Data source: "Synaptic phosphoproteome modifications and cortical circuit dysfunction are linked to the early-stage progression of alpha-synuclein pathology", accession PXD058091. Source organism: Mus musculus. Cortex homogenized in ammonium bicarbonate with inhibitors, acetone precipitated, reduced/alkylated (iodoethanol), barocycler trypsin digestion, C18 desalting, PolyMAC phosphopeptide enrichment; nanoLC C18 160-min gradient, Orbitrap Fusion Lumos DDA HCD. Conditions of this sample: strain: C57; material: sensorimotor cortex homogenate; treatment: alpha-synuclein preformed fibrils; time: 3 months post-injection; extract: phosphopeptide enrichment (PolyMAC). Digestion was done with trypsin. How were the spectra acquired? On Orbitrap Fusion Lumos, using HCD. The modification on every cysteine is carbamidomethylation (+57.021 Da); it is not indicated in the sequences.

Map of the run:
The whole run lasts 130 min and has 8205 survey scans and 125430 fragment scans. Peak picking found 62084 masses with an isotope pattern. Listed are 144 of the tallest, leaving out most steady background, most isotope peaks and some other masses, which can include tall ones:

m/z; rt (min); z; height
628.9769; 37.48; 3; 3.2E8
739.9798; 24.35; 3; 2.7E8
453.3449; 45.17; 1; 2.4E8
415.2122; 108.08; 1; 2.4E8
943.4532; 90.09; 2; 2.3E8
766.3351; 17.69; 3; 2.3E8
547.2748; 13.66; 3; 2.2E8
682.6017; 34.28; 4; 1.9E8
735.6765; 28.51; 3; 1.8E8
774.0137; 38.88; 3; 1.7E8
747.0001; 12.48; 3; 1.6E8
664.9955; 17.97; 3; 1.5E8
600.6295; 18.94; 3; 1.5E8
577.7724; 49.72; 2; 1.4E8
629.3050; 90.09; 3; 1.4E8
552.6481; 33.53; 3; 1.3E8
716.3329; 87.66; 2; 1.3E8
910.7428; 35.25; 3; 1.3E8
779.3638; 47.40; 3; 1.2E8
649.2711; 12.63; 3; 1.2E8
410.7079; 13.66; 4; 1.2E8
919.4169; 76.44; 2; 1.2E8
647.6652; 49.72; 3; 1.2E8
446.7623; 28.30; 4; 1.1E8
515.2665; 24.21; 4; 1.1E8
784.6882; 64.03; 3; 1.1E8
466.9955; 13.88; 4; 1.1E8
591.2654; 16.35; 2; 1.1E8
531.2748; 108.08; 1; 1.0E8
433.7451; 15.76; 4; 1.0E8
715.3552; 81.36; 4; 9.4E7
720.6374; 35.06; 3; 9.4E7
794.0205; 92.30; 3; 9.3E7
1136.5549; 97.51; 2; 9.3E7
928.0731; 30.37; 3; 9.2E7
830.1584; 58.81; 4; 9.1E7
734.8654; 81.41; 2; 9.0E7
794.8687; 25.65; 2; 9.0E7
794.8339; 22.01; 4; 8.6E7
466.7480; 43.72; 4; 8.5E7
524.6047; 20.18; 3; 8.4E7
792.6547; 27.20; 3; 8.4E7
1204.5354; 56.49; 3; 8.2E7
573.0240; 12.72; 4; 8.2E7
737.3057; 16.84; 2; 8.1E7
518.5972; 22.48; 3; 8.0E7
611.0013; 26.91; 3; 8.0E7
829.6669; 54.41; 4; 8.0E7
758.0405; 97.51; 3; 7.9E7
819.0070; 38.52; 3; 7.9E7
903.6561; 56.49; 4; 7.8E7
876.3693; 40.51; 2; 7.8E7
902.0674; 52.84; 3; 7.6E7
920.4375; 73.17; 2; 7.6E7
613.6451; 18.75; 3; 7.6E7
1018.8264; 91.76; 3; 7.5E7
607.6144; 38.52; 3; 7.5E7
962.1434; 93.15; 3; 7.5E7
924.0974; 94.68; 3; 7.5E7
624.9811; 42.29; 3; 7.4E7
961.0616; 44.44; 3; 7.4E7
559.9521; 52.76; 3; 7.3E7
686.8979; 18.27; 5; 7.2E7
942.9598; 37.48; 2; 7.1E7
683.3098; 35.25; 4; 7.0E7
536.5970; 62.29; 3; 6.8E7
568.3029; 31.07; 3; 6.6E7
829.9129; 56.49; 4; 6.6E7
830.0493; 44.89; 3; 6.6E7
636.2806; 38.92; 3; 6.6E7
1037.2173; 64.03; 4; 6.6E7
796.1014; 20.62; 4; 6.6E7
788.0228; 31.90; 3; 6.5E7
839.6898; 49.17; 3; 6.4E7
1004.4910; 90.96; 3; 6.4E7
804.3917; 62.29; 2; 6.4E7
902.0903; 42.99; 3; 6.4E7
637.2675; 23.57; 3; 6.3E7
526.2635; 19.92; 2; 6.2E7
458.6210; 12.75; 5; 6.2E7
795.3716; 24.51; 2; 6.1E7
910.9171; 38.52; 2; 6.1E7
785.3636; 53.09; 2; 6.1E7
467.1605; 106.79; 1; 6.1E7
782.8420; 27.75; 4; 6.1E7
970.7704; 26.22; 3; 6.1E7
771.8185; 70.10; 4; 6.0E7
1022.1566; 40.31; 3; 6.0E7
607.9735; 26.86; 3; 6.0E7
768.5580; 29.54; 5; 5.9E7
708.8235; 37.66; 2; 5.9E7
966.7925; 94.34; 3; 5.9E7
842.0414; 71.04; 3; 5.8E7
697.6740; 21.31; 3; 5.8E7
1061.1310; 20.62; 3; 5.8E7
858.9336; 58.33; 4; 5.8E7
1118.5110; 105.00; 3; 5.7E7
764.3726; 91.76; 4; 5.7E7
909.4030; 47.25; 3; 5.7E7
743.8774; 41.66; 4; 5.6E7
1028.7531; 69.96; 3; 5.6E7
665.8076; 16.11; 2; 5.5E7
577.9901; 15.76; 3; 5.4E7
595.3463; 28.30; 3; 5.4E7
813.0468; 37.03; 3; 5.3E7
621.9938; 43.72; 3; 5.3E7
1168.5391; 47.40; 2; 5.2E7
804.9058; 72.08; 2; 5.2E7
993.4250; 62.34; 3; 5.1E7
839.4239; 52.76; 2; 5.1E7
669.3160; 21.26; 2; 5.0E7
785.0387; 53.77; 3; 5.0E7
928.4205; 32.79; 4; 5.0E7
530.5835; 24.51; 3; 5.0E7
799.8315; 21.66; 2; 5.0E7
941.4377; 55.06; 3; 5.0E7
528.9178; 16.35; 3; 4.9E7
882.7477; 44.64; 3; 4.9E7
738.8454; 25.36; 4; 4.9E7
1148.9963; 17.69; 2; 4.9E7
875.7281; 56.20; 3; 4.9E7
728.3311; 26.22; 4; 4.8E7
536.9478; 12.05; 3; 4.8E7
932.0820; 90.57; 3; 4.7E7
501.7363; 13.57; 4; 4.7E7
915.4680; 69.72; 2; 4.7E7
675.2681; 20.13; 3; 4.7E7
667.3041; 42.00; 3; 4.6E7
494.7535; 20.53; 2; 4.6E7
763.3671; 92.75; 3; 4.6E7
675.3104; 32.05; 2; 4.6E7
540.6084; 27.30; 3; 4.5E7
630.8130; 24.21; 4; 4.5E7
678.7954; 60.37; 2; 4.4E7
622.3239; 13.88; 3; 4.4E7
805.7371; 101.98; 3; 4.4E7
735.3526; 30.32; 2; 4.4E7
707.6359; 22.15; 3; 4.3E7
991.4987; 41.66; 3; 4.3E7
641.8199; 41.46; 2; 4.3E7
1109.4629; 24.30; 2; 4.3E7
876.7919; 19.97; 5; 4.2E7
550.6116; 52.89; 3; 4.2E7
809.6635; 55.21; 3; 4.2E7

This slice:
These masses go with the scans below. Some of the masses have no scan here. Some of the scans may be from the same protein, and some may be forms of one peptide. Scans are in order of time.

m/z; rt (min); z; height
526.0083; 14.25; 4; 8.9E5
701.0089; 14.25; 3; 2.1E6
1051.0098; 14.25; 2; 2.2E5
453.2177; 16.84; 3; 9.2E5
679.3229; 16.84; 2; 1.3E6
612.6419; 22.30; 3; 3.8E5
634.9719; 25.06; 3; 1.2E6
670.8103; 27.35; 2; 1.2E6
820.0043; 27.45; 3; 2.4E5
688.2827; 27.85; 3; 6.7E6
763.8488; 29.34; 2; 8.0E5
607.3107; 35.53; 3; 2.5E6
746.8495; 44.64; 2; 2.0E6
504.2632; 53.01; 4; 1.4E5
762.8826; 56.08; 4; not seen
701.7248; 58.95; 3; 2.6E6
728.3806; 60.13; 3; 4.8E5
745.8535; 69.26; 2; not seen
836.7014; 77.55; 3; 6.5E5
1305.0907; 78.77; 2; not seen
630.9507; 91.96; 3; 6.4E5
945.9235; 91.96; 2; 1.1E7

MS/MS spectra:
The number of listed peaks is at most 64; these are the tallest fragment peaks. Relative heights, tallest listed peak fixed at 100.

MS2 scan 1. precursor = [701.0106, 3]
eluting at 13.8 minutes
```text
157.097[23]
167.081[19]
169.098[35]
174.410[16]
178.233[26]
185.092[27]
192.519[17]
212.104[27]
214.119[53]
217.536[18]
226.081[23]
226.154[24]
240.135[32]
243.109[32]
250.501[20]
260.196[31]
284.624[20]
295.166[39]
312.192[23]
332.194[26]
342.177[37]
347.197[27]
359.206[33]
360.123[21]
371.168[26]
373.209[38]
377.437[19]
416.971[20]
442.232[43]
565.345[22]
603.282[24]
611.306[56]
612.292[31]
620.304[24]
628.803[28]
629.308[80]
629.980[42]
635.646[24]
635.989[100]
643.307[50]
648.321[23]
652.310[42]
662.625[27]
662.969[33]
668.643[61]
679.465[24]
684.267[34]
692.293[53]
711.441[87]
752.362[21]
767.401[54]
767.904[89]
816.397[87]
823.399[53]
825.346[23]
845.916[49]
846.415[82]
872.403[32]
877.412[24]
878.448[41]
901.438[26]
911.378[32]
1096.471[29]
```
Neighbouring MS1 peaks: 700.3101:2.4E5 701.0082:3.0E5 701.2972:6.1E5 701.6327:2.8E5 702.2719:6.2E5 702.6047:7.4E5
Peptide: VNQQPNANDKNS(+79.97)PPKEIK
Match confidence: 90%
Fragment assignments: y2 260.196, y6 711.441, y7 878.448, y14++ 816.397, b2 214.119, b3 342.177, b7 752.362, b11++ 612.292, y14-H3PO4++ 767.401, b11-H2O++ 603.282, int. NQQ 371.168, y14-H3PO4++ isotope 767.904

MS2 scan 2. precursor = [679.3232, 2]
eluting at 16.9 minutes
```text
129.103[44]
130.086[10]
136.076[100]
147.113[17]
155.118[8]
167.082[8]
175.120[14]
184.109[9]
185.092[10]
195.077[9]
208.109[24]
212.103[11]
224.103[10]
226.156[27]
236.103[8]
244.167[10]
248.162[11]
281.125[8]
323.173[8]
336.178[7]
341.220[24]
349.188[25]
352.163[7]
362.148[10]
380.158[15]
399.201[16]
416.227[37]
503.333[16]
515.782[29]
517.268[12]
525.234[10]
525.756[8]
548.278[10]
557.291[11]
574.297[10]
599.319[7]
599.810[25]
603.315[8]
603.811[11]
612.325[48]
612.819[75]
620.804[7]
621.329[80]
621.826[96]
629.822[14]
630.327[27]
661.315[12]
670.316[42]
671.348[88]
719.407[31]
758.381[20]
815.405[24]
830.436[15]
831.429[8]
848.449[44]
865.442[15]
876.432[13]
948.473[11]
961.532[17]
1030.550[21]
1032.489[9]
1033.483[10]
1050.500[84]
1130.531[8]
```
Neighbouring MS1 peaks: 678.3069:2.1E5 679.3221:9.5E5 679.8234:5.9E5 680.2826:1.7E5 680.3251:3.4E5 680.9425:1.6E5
Peptide: QTS(+79.97)IETDRVTK
Match confidence: 95%
Fragment assignments: y1 147.113, y2 248.162, y4 503.333, y6 719.407, y7 848.449, y8 961.532, y1-H2O 129.103, y1-NH3 130.086, y7-H2O 830.436, y7-NH3 831.429, y9-H3PO4 1030.550, y9-H3PO4++ 515.782, b2-H2O 212.103, p-H3PO4++ 630.327, p-H2O++ 670.316

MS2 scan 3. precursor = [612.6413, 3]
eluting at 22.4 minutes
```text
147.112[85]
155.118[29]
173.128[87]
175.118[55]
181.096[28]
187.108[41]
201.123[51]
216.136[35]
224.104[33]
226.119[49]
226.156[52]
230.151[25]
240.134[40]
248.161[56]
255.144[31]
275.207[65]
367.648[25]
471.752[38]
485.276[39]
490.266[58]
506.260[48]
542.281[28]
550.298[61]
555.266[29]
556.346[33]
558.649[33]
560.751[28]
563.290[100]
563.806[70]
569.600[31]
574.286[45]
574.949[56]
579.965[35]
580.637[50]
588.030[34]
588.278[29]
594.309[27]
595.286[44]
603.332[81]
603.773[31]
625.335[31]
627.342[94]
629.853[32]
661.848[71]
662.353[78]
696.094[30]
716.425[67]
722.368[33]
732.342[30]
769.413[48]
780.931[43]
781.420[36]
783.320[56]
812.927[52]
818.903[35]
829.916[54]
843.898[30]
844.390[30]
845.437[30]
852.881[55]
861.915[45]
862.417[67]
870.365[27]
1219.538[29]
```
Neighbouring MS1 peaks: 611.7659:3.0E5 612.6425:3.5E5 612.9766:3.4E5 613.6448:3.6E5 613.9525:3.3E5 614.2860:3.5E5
Peptide: ISSKS(+79.97)PGHM(+15.99)VILNQTK
Match confidence: 98%
Fragment assignments: y1 147.112, y2 248.161, y4 490.266, y6 716.425, y9++ 550.298, y11++ 627.342, y15++ 861.915, y15+++ 574.949, b2 201.123, b10++ 560.751, y2-H2O 230.151, y12-H3PO4++ 661.848, y14-H3PO4++ 769.413, y15-H3PO4++ 812.927, y15-CH4SO++ 829.916, b5-H3PO4 485.276, a2 173.128, y12-H3PO4++ isotope 662.353, y15++ isotope 862.417

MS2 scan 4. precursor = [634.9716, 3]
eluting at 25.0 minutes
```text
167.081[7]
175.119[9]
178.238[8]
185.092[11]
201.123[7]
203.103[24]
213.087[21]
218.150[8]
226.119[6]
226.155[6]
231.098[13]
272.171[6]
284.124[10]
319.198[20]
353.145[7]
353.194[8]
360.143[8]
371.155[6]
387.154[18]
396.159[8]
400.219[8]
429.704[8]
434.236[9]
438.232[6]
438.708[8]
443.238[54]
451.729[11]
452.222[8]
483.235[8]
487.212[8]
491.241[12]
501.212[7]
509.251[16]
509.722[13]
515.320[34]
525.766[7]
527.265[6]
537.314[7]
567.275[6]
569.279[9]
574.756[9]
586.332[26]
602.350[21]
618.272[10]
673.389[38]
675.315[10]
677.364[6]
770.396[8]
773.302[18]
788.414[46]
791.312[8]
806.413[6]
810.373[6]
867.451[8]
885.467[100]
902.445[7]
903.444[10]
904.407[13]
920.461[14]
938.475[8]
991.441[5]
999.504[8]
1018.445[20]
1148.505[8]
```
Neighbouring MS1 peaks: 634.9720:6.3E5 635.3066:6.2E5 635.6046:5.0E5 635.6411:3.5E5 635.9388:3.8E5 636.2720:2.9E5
Peptide: KSHSS(+79.97)PSLNPDASPVTAK
Match confidence: 65%
Other possibilities: KSHS(+79.97)SPSLNPDASPVTAK, 25%
Fragment assignments, taking the likeliest candidate: y2 218.150, y3 319.198, y5 515.320, y6 602.350, y7 673.389, y8 788.414, y9 885.467, y9++ 443.238, y10 999.504, b3 353.194, b7 791.312, b7++ 396.159, b9 1018.445, b9++ 509.722, y2-NH3 201.123, y9-H2O 867.451, y9-H2O++ 434.236, b5-H3PO4 509.251, b7-H2O 773.302, b7-H2O++ 387.154, b8-H3PO4 806.413, b9-H3PO4 920.461, b9-NH3++ 501.212, int. PS-H2O 167.081, int. PS 185.092, int. PD 213.087, int. PDA 284.124, int. PDAS 371.155, int. PDASPV 567.275

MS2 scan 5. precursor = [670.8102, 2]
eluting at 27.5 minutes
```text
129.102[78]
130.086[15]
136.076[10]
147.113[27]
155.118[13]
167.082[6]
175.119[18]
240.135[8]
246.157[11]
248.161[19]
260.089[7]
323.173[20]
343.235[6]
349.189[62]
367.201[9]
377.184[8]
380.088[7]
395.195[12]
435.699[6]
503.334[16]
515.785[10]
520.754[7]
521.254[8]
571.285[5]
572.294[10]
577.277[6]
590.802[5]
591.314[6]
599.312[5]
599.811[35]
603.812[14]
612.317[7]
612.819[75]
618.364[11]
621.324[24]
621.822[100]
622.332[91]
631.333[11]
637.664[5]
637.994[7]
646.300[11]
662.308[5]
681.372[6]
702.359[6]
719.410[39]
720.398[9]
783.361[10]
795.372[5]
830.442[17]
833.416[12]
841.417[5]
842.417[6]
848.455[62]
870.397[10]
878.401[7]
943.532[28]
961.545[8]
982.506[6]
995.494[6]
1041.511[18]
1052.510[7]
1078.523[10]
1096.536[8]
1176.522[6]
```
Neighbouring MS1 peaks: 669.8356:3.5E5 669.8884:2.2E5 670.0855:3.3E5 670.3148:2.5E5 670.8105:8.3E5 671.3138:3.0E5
Against scan 2, this peptide measures about 17.03 Da lighter. Recurring here: scan 2's y1, y2, y4, y6, y7 and y8.
Peptide: (-17.03)-QTS(+79.97)IETDRVTK
Match confidence: 85%
Other possibilities: (-17.03)-QT(+79.97)SIETDRVTK, 15%
Fragment assignments, taking the likeliest candidate: y1 147.113, y2 248.161, y4 503.334, y5 618.364, y6 719.410, y7 848.455, y8 961.545, b3 380.088, y1-H2O 129.102, y1-NH3 130.086, y7-H2O 830.442, y8-H2O 943.532, y9-H3PO4++ 515.785, b4-H3PO4 395.195, b9-H3PO4 995.494, b10-H3PO4 1096.536, p-H3PO4++ 621.822, p-NH3++ 662.308

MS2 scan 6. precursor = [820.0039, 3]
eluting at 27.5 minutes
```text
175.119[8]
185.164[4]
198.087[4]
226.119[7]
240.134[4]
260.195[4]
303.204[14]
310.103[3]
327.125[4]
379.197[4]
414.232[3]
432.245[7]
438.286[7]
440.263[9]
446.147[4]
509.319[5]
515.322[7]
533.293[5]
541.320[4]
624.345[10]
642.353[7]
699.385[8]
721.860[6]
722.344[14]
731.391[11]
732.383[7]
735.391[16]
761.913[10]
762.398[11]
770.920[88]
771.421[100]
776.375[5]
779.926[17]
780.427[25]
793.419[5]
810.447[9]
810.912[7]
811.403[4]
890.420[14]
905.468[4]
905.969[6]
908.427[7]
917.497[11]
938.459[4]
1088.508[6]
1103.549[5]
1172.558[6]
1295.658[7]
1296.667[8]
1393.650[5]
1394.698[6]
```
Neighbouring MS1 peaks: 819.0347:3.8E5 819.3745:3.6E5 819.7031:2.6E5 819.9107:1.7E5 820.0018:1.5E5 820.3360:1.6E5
Peptide: AGPPPS(+79.97)PGAPSDDDDDDAGTTPPAR via the M+2 peak
Match confidence: 65%
Other possibilities: AGPPPSPGAPS(+79.97)DDDDDDAGTTPPAR via the M+2 peak, 20%
Fragment assignments, taking the likeliest candidate: y1 175.119, y4 440.263, y5 541.320, y6 642.353, y7 699.385, b3 226.119, y6-H2O 624.345, b10-H3PO4 811.403

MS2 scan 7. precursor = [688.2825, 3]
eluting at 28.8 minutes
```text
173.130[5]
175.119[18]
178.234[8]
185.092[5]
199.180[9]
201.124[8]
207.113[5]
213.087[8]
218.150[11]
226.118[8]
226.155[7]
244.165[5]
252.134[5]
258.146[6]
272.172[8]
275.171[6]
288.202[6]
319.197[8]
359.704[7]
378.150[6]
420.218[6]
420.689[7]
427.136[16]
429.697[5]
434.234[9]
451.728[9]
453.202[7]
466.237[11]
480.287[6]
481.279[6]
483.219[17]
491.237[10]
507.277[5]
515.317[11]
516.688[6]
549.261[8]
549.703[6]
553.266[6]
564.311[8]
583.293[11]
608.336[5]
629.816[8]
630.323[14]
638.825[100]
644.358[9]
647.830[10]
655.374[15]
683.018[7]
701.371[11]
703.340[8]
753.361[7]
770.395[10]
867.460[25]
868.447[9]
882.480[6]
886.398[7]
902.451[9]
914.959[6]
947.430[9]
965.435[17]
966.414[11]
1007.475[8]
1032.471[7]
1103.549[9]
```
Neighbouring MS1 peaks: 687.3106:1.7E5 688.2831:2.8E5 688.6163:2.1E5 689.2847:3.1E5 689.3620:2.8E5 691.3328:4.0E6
Peptide: KSHSS(+79.97)PS(+79.97)LNPDAS(+79.97)PVTAK
Match confidence: 25%
Other possibilities: KSHS(+79.97)S(+79.97)PSLNPDAS(+79.97)PVTAK, 25%; KS(+79.97)HSS(+79.97)PSLNPDAS(+79.97)PVTAK, 20%; KSHS(+79.97)SPS(+79.97)LNPDAS(+79.97)PVTAK, 5%
Fragment assignments, taking the likeliest candidate: y2 218.150, y3 319.197, y5 515.317, y7 753.361, y9 965.435, y9++ 483.219, b9++ 549.703, y2-NH3 201.124, y7-H3PO4 655.374, y8-H3PO4 770.395, y9-H3PO4 867.460, y9-H2O 947.430, y9-H3PO4++ 434.234, b7-H2O++ 427.136

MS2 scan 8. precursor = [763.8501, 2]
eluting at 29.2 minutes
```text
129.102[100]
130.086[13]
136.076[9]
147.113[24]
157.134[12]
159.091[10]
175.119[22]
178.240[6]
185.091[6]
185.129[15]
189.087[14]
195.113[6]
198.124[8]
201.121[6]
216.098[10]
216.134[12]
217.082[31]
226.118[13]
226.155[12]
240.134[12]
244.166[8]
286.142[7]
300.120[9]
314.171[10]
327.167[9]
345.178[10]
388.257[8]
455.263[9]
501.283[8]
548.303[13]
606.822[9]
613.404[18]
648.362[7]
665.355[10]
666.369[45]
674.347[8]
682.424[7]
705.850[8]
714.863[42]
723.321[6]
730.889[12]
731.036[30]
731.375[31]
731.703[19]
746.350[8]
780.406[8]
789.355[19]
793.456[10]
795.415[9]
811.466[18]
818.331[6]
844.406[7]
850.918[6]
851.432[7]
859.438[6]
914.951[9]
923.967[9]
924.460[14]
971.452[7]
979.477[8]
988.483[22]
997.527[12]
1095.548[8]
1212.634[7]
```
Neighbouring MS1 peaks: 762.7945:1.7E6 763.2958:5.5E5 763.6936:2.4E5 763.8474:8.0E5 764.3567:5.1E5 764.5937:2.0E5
Peptide: SETNWES(+79.97)PKQIK
Match confidence: 99%
Fragment assignments: y1 147.113, y3 388.257, y5 613.404, y6 780.406, b2 217.082, y1-H2O 129.102, y1-NH3 130.086, y6-H3PO4 682.424, y7-H3PO4 811.466, y10-H3PO4 1212.634, y10-H3PO4++ 606.822, b3-H2O 300.120, a2 189.087, p-H3PO4++ 714.863, imm(W) 159.091

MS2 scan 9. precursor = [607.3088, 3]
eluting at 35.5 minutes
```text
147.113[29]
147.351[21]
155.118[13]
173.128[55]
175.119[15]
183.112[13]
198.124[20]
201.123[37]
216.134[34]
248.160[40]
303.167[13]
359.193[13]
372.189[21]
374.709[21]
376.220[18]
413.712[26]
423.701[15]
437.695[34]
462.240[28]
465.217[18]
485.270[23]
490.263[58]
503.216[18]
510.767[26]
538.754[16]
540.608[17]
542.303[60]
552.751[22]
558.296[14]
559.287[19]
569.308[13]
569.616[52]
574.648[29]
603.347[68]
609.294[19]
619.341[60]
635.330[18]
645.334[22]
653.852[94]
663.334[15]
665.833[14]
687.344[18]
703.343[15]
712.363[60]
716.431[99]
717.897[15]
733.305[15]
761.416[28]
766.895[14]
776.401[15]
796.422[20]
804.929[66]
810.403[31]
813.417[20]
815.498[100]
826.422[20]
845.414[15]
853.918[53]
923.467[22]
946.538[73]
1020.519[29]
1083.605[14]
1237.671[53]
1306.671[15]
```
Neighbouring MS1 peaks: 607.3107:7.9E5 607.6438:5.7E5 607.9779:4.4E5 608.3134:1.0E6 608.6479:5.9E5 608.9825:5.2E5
Relative to scan 3, this peptide measures about 16.00 Da lighter. Recurring here: scan 3's b2, y1, y2, y4 and y6. Shifted by that mass, divided by the ion's charge: scan 3's b10++ to 552.751, y9++ to 542.303, y11++ to 619.341, y15++ to 853.918, y15+++ to 569.616.
Peptide: ISSKS(+79.97)PGHMVILNQTK
Match confidence: 99%
Fragment assignments: y1 147.113, y2 248.160, y3 376.220, y4 490.263, y5 603.347, y6 716.431, y7 815.498, y8 946.538, y9 1083.605, y9++ 542.303, y11 1237.671, y11++ 619.341, y13++ 766.895, y14++ 810.403, y14+++ 540.608, y15++ 853.918, y15+++ 569.616, b2 201.123, b8++ 437.695, b9++ 503.216, b10++ 552.751, b11++ 609.294, b12++ 665.833, y3-NH3 359.193, y12-H3PO4++ 653.852, y13-H3PO4++ 717.897, y14-H3PO4++ 761.416, y15-H3PO4++ 804.929, y15-NH3++ 845.414, b2-H2O 183.112, b5-H3PO4 485.270, b8-H3PO4 776.401, a2 173.128, p-H3PO4+++ 574.648, int. SK-H2O 198.124, int. SK 216.134, int. SSK 303.167, int. PGHMVI 635.330

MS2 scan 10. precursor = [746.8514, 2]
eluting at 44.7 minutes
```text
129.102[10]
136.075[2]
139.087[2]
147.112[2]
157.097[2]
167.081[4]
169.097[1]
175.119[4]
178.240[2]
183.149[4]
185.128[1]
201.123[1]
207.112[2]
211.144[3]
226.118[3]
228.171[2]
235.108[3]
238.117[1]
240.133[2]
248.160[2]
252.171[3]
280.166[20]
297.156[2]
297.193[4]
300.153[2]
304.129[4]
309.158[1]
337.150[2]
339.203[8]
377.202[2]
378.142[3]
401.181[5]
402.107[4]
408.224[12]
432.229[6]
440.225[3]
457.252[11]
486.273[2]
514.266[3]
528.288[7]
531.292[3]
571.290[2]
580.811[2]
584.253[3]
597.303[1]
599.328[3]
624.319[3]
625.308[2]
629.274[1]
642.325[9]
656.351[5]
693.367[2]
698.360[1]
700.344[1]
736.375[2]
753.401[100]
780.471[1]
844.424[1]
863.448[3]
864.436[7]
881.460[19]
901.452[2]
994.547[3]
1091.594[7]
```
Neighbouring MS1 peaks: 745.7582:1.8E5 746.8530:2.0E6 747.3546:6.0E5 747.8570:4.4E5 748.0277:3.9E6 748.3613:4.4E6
Peptide: SFS(+79.97)PLQPGAAPQGR
Match confidence: 99%
Fragment assignments: y1 175.119, y4 457.252, y5 528.288, y6 599.328, y7 656.351, y8 753.401, y8++ 377.202, y9 881.460, y10 994.547, y11 1091.594, b2 235.108, b3 402.107, y4-NH3 440.225, y8-NH3 736.375, y9-NH3 864.436, y12-H3PO4++ 580.811, b3-H3PO4 304.129, b4-H3PO4 401.181, b5-H3PO4 514.266, b6-H3PO4 642.325, a2 207.112, int. AP 169.097, int. PL-CO 183.149, int. PL 211.144, int. QP 226.118, int. AAP 240.133, int. APQ 297.156, int. PLQ 339.203, int. S(+79.97)PL 378.142

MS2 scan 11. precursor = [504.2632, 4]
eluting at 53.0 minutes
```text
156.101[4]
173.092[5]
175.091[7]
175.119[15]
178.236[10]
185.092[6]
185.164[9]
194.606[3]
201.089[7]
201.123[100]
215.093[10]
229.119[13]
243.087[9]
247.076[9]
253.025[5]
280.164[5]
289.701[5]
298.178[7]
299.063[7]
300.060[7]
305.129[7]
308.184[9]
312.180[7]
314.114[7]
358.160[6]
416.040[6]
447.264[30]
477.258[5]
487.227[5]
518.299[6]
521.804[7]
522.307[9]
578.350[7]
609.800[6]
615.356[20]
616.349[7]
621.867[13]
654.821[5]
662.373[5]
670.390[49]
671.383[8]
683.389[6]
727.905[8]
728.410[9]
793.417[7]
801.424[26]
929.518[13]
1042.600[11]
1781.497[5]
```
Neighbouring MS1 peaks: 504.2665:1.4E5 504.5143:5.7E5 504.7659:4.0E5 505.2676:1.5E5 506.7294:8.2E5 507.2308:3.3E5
Peptide: DIEAMDPSILKGEPASGKR
Match confidence: 99%
Fragment assignments: y1 175.119, y4 447.264, y5 518.299, y6 615.356, y6++ 308.184, y8 801.424, y9 929.518, y10 1042.600, y10++ 521.804, y11++ 578.350, y12++ 621.867, y13++ 670.390, y14++ 727.905, y15++ 793.417, b2 229.119, b3 358.160, a2 201.123, int. EA-CO 173.092, int. PS 185.092, int. EA 201.089, int. MD 247.076, int. PSI-H2O 280.164, int. PSI 298.178, y14++ isotope 728.410

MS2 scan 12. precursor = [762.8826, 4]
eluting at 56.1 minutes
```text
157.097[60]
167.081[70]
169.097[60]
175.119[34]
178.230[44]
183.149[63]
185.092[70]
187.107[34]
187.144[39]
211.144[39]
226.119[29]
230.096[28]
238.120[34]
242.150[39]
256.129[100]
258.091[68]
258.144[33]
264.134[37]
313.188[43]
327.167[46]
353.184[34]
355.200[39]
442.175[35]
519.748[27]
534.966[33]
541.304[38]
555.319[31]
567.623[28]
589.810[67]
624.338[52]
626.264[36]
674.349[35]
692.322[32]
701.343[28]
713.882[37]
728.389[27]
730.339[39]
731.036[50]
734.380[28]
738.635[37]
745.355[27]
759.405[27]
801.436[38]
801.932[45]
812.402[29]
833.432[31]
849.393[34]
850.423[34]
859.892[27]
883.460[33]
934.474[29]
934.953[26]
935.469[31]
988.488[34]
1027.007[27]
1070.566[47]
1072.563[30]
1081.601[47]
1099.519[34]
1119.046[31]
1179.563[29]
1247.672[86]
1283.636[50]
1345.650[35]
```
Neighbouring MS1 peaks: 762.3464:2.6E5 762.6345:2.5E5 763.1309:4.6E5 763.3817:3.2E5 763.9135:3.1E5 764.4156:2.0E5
Peptide: VSSAPIPCPSPSPAPSAVPS(+79.97)PPKNVAAEQK via the M+1 peak
Match confidence: 90%
Fragment assignments: y7 759.405, y10 1081.601, y10++ 541.304, y12 1345.650, y16++ 850.423, y18++ 934.474, b2 187.107, b6 555.319, b8 812.402, y2-NH3 258.144, y12-H3PO4 1247.672, y12-H3PO4++ 624.338, y16-H3PO4++ 801.436, b2-H2O 169.097, b3-H2O 256.129, b4-H2O 327.167, int. VAA 242.150, int. PSPA 353.184, int. PSAV 355.200, int. PCPS 442.175, int. PCPSPS 626.264, y16-H3PO4++ isotope 801.932

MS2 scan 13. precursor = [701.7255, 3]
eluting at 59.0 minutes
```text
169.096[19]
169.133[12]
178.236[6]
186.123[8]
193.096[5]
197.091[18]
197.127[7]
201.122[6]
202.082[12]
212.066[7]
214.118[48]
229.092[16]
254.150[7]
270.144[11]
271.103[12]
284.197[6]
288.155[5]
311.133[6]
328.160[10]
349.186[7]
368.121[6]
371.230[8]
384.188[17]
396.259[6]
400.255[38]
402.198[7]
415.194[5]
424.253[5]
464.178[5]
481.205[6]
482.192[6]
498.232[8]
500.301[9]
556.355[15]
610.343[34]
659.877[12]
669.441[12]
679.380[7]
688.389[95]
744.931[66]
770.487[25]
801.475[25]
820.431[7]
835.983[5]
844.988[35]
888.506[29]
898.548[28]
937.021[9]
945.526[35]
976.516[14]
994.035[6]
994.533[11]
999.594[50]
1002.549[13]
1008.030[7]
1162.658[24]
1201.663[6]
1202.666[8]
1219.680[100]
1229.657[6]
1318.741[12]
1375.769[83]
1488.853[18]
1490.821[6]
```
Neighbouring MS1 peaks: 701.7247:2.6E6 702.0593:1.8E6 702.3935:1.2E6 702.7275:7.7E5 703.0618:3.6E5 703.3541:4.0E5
Peptide: VNNSSLIGVGYTQTLRPGVK
Match confidence: 99%
Fragment assignments: y4 400.255, y5 556.355, y6 669.441, y7 770.487, y8 898.548, y9 999.594, y9++ 500.301, y10 1162.658, y11 1219.680, y11++ 610.343, y12 1318.741, y12++ 659.877, y13 1375.769, y13++ 688.389, y14 1488.853, y14++ 744.931, y15++ 801.475, y16++ 844.988, y17++ 888.506, y18++ 945.526, y19++ 1002.549, b2 214.118, b3 328.160, b4 415.194, y11-H2O 1201.663, y13-H2O++ 679.380, y16-H2O++ 835.983, y18-NH3++ 937.021, y19-NH3++ 994.035, b2-NH3 197.091, b3-NH3 311.133, a2 186.123, int. SL 201.122, int. NS 202.082, int. NN 229.092, int. PGV 254.150, int. SSL-H2O 270.144, int. LIG 284.197, int. SSL 288.155, int. SLIG 371.230, int. NSSL 402.198, y19-NH3++ isotope 994.533

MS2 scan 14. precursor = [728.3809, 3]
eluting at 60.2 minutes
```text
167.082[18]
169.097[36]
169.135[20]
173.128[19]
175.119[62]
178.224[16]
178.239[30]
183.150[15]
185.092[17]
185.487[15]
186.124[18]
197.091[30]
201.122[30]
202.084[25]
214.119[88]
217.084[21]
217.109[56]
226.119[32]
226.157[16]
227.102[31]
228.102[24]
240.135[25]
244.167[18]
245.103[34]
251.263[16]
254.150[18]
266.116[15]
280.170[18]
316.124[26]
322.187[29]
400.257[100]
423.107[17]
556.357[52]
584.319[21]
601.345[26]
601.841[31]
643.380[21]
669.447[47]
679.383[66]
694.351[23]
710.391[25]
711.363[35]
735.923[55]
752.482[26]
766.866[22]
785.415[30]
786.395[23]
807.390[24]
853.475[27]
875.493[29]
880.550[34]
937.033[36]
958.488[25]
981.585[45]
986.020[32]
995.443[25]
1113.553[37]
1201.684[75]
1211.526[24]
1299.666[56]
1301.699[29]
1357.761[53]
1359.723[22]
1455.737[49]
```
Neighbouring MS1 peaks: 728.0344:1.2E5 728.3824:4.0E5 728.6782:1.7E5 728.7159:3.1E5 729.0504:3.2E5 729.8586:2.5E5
Relative to scan 13, the neutral mass is about 79.97 Da heavier. The peaks in common include scan 13's b2, y4, y5 and y6. Moved by the same mass: that scan's y13 to 1455.737.
Peptide: VNNSSLIGVGYTQT(+79.97)LRPGVK
Match confidence: 95%
Fragment assignments: y4 400.257, y5 556.357, y6 669.447, y13 1455.737, b2 214.119, b8 785.415, y7-H3PO4 752.482, y9-H3PO4 981.585, y11-H3PO4++ 601.345, y13-H3PO4 1357.761, y13-H3PO4++ 679.383, y14-H3PO4++ 735.923, b2-NH3 197.091, b7-H2O 710.391, b7-NH3 711.363, a2 186.124, int. SL-CO 173.128, int. SL 201.122, int. NS 202.084, int. PGV 254.150, int. NNS 316.124, y11-H3PO4++ isotope 601.841

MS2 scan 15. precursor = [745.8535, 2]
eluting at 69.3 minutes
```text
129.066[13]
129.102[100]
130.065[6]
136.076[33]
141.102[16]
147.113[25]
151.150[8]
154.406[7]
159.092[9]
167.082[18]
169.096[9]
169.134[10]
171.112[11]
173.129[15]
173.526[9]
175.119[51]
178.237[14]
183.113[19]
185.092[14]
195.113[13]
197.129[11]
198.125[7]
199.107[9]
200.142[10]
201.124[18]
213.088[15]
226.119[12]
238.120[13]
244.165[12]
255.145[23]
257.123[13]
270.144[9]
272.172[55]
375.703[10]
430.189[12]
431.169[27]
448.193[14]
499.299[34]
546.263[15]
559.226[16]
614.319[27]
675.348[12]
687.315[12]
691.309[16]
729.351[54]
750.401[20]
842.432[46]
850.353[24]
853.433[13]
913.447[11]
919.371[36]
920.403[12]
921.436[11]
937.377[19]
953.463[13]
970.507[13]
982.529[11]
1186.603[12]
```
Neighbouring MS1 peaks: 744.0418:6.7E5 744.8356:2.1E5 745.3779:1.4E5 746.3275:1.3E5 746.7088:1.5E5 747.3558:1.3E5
Peptide: no reliable match

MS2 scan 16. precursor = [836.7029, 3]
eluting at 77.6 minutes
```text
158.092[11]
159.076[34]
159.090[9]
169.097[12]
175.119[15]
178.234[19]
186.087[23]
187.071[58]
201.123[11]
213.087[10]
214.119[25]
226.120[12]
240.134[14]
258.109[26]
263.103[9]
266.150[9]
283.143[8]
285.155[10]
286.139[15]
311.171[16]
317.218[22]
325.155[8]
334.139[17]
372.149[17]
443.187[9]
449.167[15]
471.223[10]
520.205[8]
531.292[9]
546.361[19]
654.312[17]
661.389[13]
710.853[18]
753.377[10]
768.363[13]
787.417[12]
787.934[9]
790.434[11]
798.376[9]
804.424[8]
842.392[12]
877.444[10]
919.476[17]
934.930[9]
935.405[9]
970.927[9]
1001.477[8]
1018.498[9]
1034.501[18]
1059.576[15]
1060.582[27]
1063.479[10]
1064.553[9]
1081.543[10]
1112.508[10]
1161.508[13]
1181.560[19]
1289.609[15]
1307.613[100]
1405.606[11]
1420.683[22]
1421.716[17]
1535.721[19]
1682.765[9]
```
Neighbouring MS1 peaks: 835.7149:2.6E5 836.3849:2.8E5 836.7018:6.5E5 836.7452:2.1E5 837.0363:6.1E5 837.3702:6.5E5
Peptide: GEVNAADAFDIGS(+79.97)FDEEDTKGIK
Match confidence: 99%
Fragment assignments: y3 317.218, y5 546.361, y6 661.389, y7 790.434, y8 919.476, y9 1034.501, y10 1181.560, y12 1405.606, y21++ 1161.508, b2 187.071, b3 286.139, b5 471.223, y12-H3PO4 1307.613, y12-H3PO4++ 654.312, y13-H3PO4 1420.683, y13-H3PO4++ 710.853, y14-H3PO4 1535.721, y14-H3PO4++ 768.363, y17-H3PO4++ 934.930, a2 159.076, int. NA-CO 158.092, int. NA 186.087, int. VN 214.119, int. AAD 258.109, int. FD 263.103, int. VNA 285.155, int. DAF 334.139, int. NAAD 372.149, int. DAFD 449.167

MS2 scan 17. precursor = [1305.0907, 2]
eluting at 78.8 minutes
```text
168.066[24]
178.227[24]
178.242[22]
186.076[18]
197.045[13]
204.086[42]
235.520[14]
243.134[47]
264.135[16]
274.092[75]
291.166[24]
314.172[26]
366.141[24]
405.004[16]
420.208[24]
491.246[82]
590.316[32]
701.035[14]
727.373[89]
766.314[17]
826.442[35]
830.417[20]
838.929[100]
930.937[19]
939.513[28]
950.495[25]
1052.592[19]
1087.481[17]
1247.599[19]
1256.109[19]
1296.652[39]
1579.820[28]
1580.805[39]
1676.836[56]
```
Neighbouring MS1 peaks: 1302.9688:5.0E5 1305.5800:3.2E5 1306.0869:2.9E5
Peptide: LEASYSDS(+79.97)PPGEEDLLVHVAEGSK
Match confidence: 90%
Fragment assignments: y3 291.166, y4 420.208, y5 491.246, y6 590.316, y7 727.373, y8 826.442, y16 1676.836, y16++ 838.929, b2 243.134, b3 314.172, y16-NH3++ 830.417, p-H3PO4++ 1256.109

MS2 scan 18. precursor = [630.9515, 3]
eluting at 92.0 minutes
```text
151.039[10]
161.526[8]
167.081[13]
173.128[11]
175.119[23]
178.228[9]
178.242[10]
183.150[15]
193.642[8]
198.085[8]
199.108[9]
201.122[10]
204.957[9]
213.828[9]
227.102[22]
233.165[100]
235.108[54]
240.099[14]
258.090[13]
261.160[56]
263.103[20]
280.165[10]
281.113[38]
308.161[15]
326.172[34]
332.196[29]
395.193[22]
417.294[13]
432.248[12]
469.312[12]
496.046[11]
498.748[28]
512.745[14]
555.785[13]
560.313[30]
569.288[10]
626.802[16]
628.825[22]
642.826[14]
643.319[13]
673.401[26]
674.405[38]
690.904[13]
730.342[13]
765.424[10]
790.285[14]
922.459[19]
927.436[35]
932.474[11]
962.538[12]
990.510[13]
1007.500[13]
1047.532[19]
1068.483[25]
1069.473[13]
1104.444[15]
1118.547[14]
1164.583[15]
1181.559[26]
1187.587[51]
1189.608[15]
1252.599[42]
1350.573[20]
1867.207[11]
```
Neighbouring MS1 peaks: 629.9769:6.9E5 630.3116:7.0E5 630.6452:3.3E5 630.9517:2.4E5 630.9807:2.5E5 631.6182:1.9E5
Peptide: FLALMREEGAS(+79.97)PLDFD
Match confidence: 99%
Fragment assignments: y2 281.113, b2 261.160, b3 332.196, b8 990.510, b9 1047.532, b10 1118.547, y2-H2O 263.103, b11-H3PO4 1187.587, b12-H3PO4++ 642.826, a2 233.165, int. PLD 326.172

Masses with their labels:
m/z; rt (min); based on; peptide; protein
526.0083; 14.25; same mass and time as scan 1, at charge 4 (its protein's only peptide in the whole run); VNQQPNANDKNS(+79.97)PPKEIK; Usp14 (rests on one peptide)
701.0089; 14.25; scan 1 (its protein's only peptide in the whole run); VNQQPNANDKNS(+79.97)PPKEIK; Usp14 (rests on one peptide)
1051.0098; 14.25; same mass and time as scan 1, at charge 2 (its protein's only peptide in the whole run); VNQQPNANDKNS(+79.97)PPKEIK; Usp14 (rests on one peptide)
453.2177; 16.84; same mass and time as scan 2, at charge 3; QTS(+79.97)IETDRVTK; Rabgef1
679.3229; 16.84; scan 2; QTS(+79.97)IETDRVTK; Rabgef1
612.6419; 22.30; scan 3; ISSKS(+79.97)PGHM(+15.99)VILNQTK; Sltm
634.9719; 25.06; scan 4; KSHSS(+79.97)PSLNPDASPVTAK (site uncertain); Psd3
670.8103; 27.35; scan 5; (-17.03)-QTS(+79.97)IETDRVTK (site uncertain); Rabgef1
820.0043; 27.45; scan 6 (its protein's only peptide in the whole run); AGPPPS(+79.97)PGAPSDDDDDDAGTTPPAR via the M+2 peak (site uncertain); Adrb1 (rests on one peptide)
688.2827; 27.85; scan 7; KSHSS(+79.97)PS(+79.97)LNPDAS(+79.97)PVTAK (only a guess); Psd3, if the peptide is right
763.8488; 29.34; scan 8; SETNWES(+79.97)PKQIK; Mtdh
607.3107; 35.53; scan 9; ISSKS(+79.97)PGHMVILNQTK; Sltm
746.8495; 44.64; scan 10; SFS(+79.97)PLQPGAAPQGR; Atg9a
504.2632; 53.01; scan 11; DIEAMDPSILKGEPASGKR; Nsf
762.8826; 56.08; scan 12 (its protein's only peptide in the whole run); VSSAPIPCPSPSPAPSAVPS(+79.97)PPKNVAAEQK via the M+1 peak; Bag3 (rests on one peptide)
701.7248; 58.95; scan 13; VNNSSLIGVGYTQTLRPGVK; Vdac2
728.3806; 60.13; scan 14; VNNSSLIGVGYTQT(+79.97)LRPGVK; Vdac2
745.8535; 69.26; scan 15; unknown; -
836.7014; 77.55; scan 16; GEVNAADAFDIGS(+79.97)FDEEDTKGIK; Grk2 (or a close relative)
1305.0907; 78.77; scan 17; LEASYSDS(+79.97)PPGEEDLLVHVAEGSK; Atg9a
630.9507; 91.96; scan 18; FLALMREEGAS(+79.97)PLDFD; Nsf
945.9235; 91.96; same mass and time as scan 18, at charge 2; FLALMREEGAS(+79.97)PLDFD; Nsf

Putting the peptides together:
- Scans 10 and 17: 2 peptides of Autophagy-related protein 9A (Atg9a, Q68FE2). These scans cover residues 11-34 and 654-667 of its 839 residues.
- Scans 11 and 18: 2 peptides of Vesicle-fusing ATPase (Nsf, P46460). These scans cover residues 151-169 and 729-744 of its 744 residues.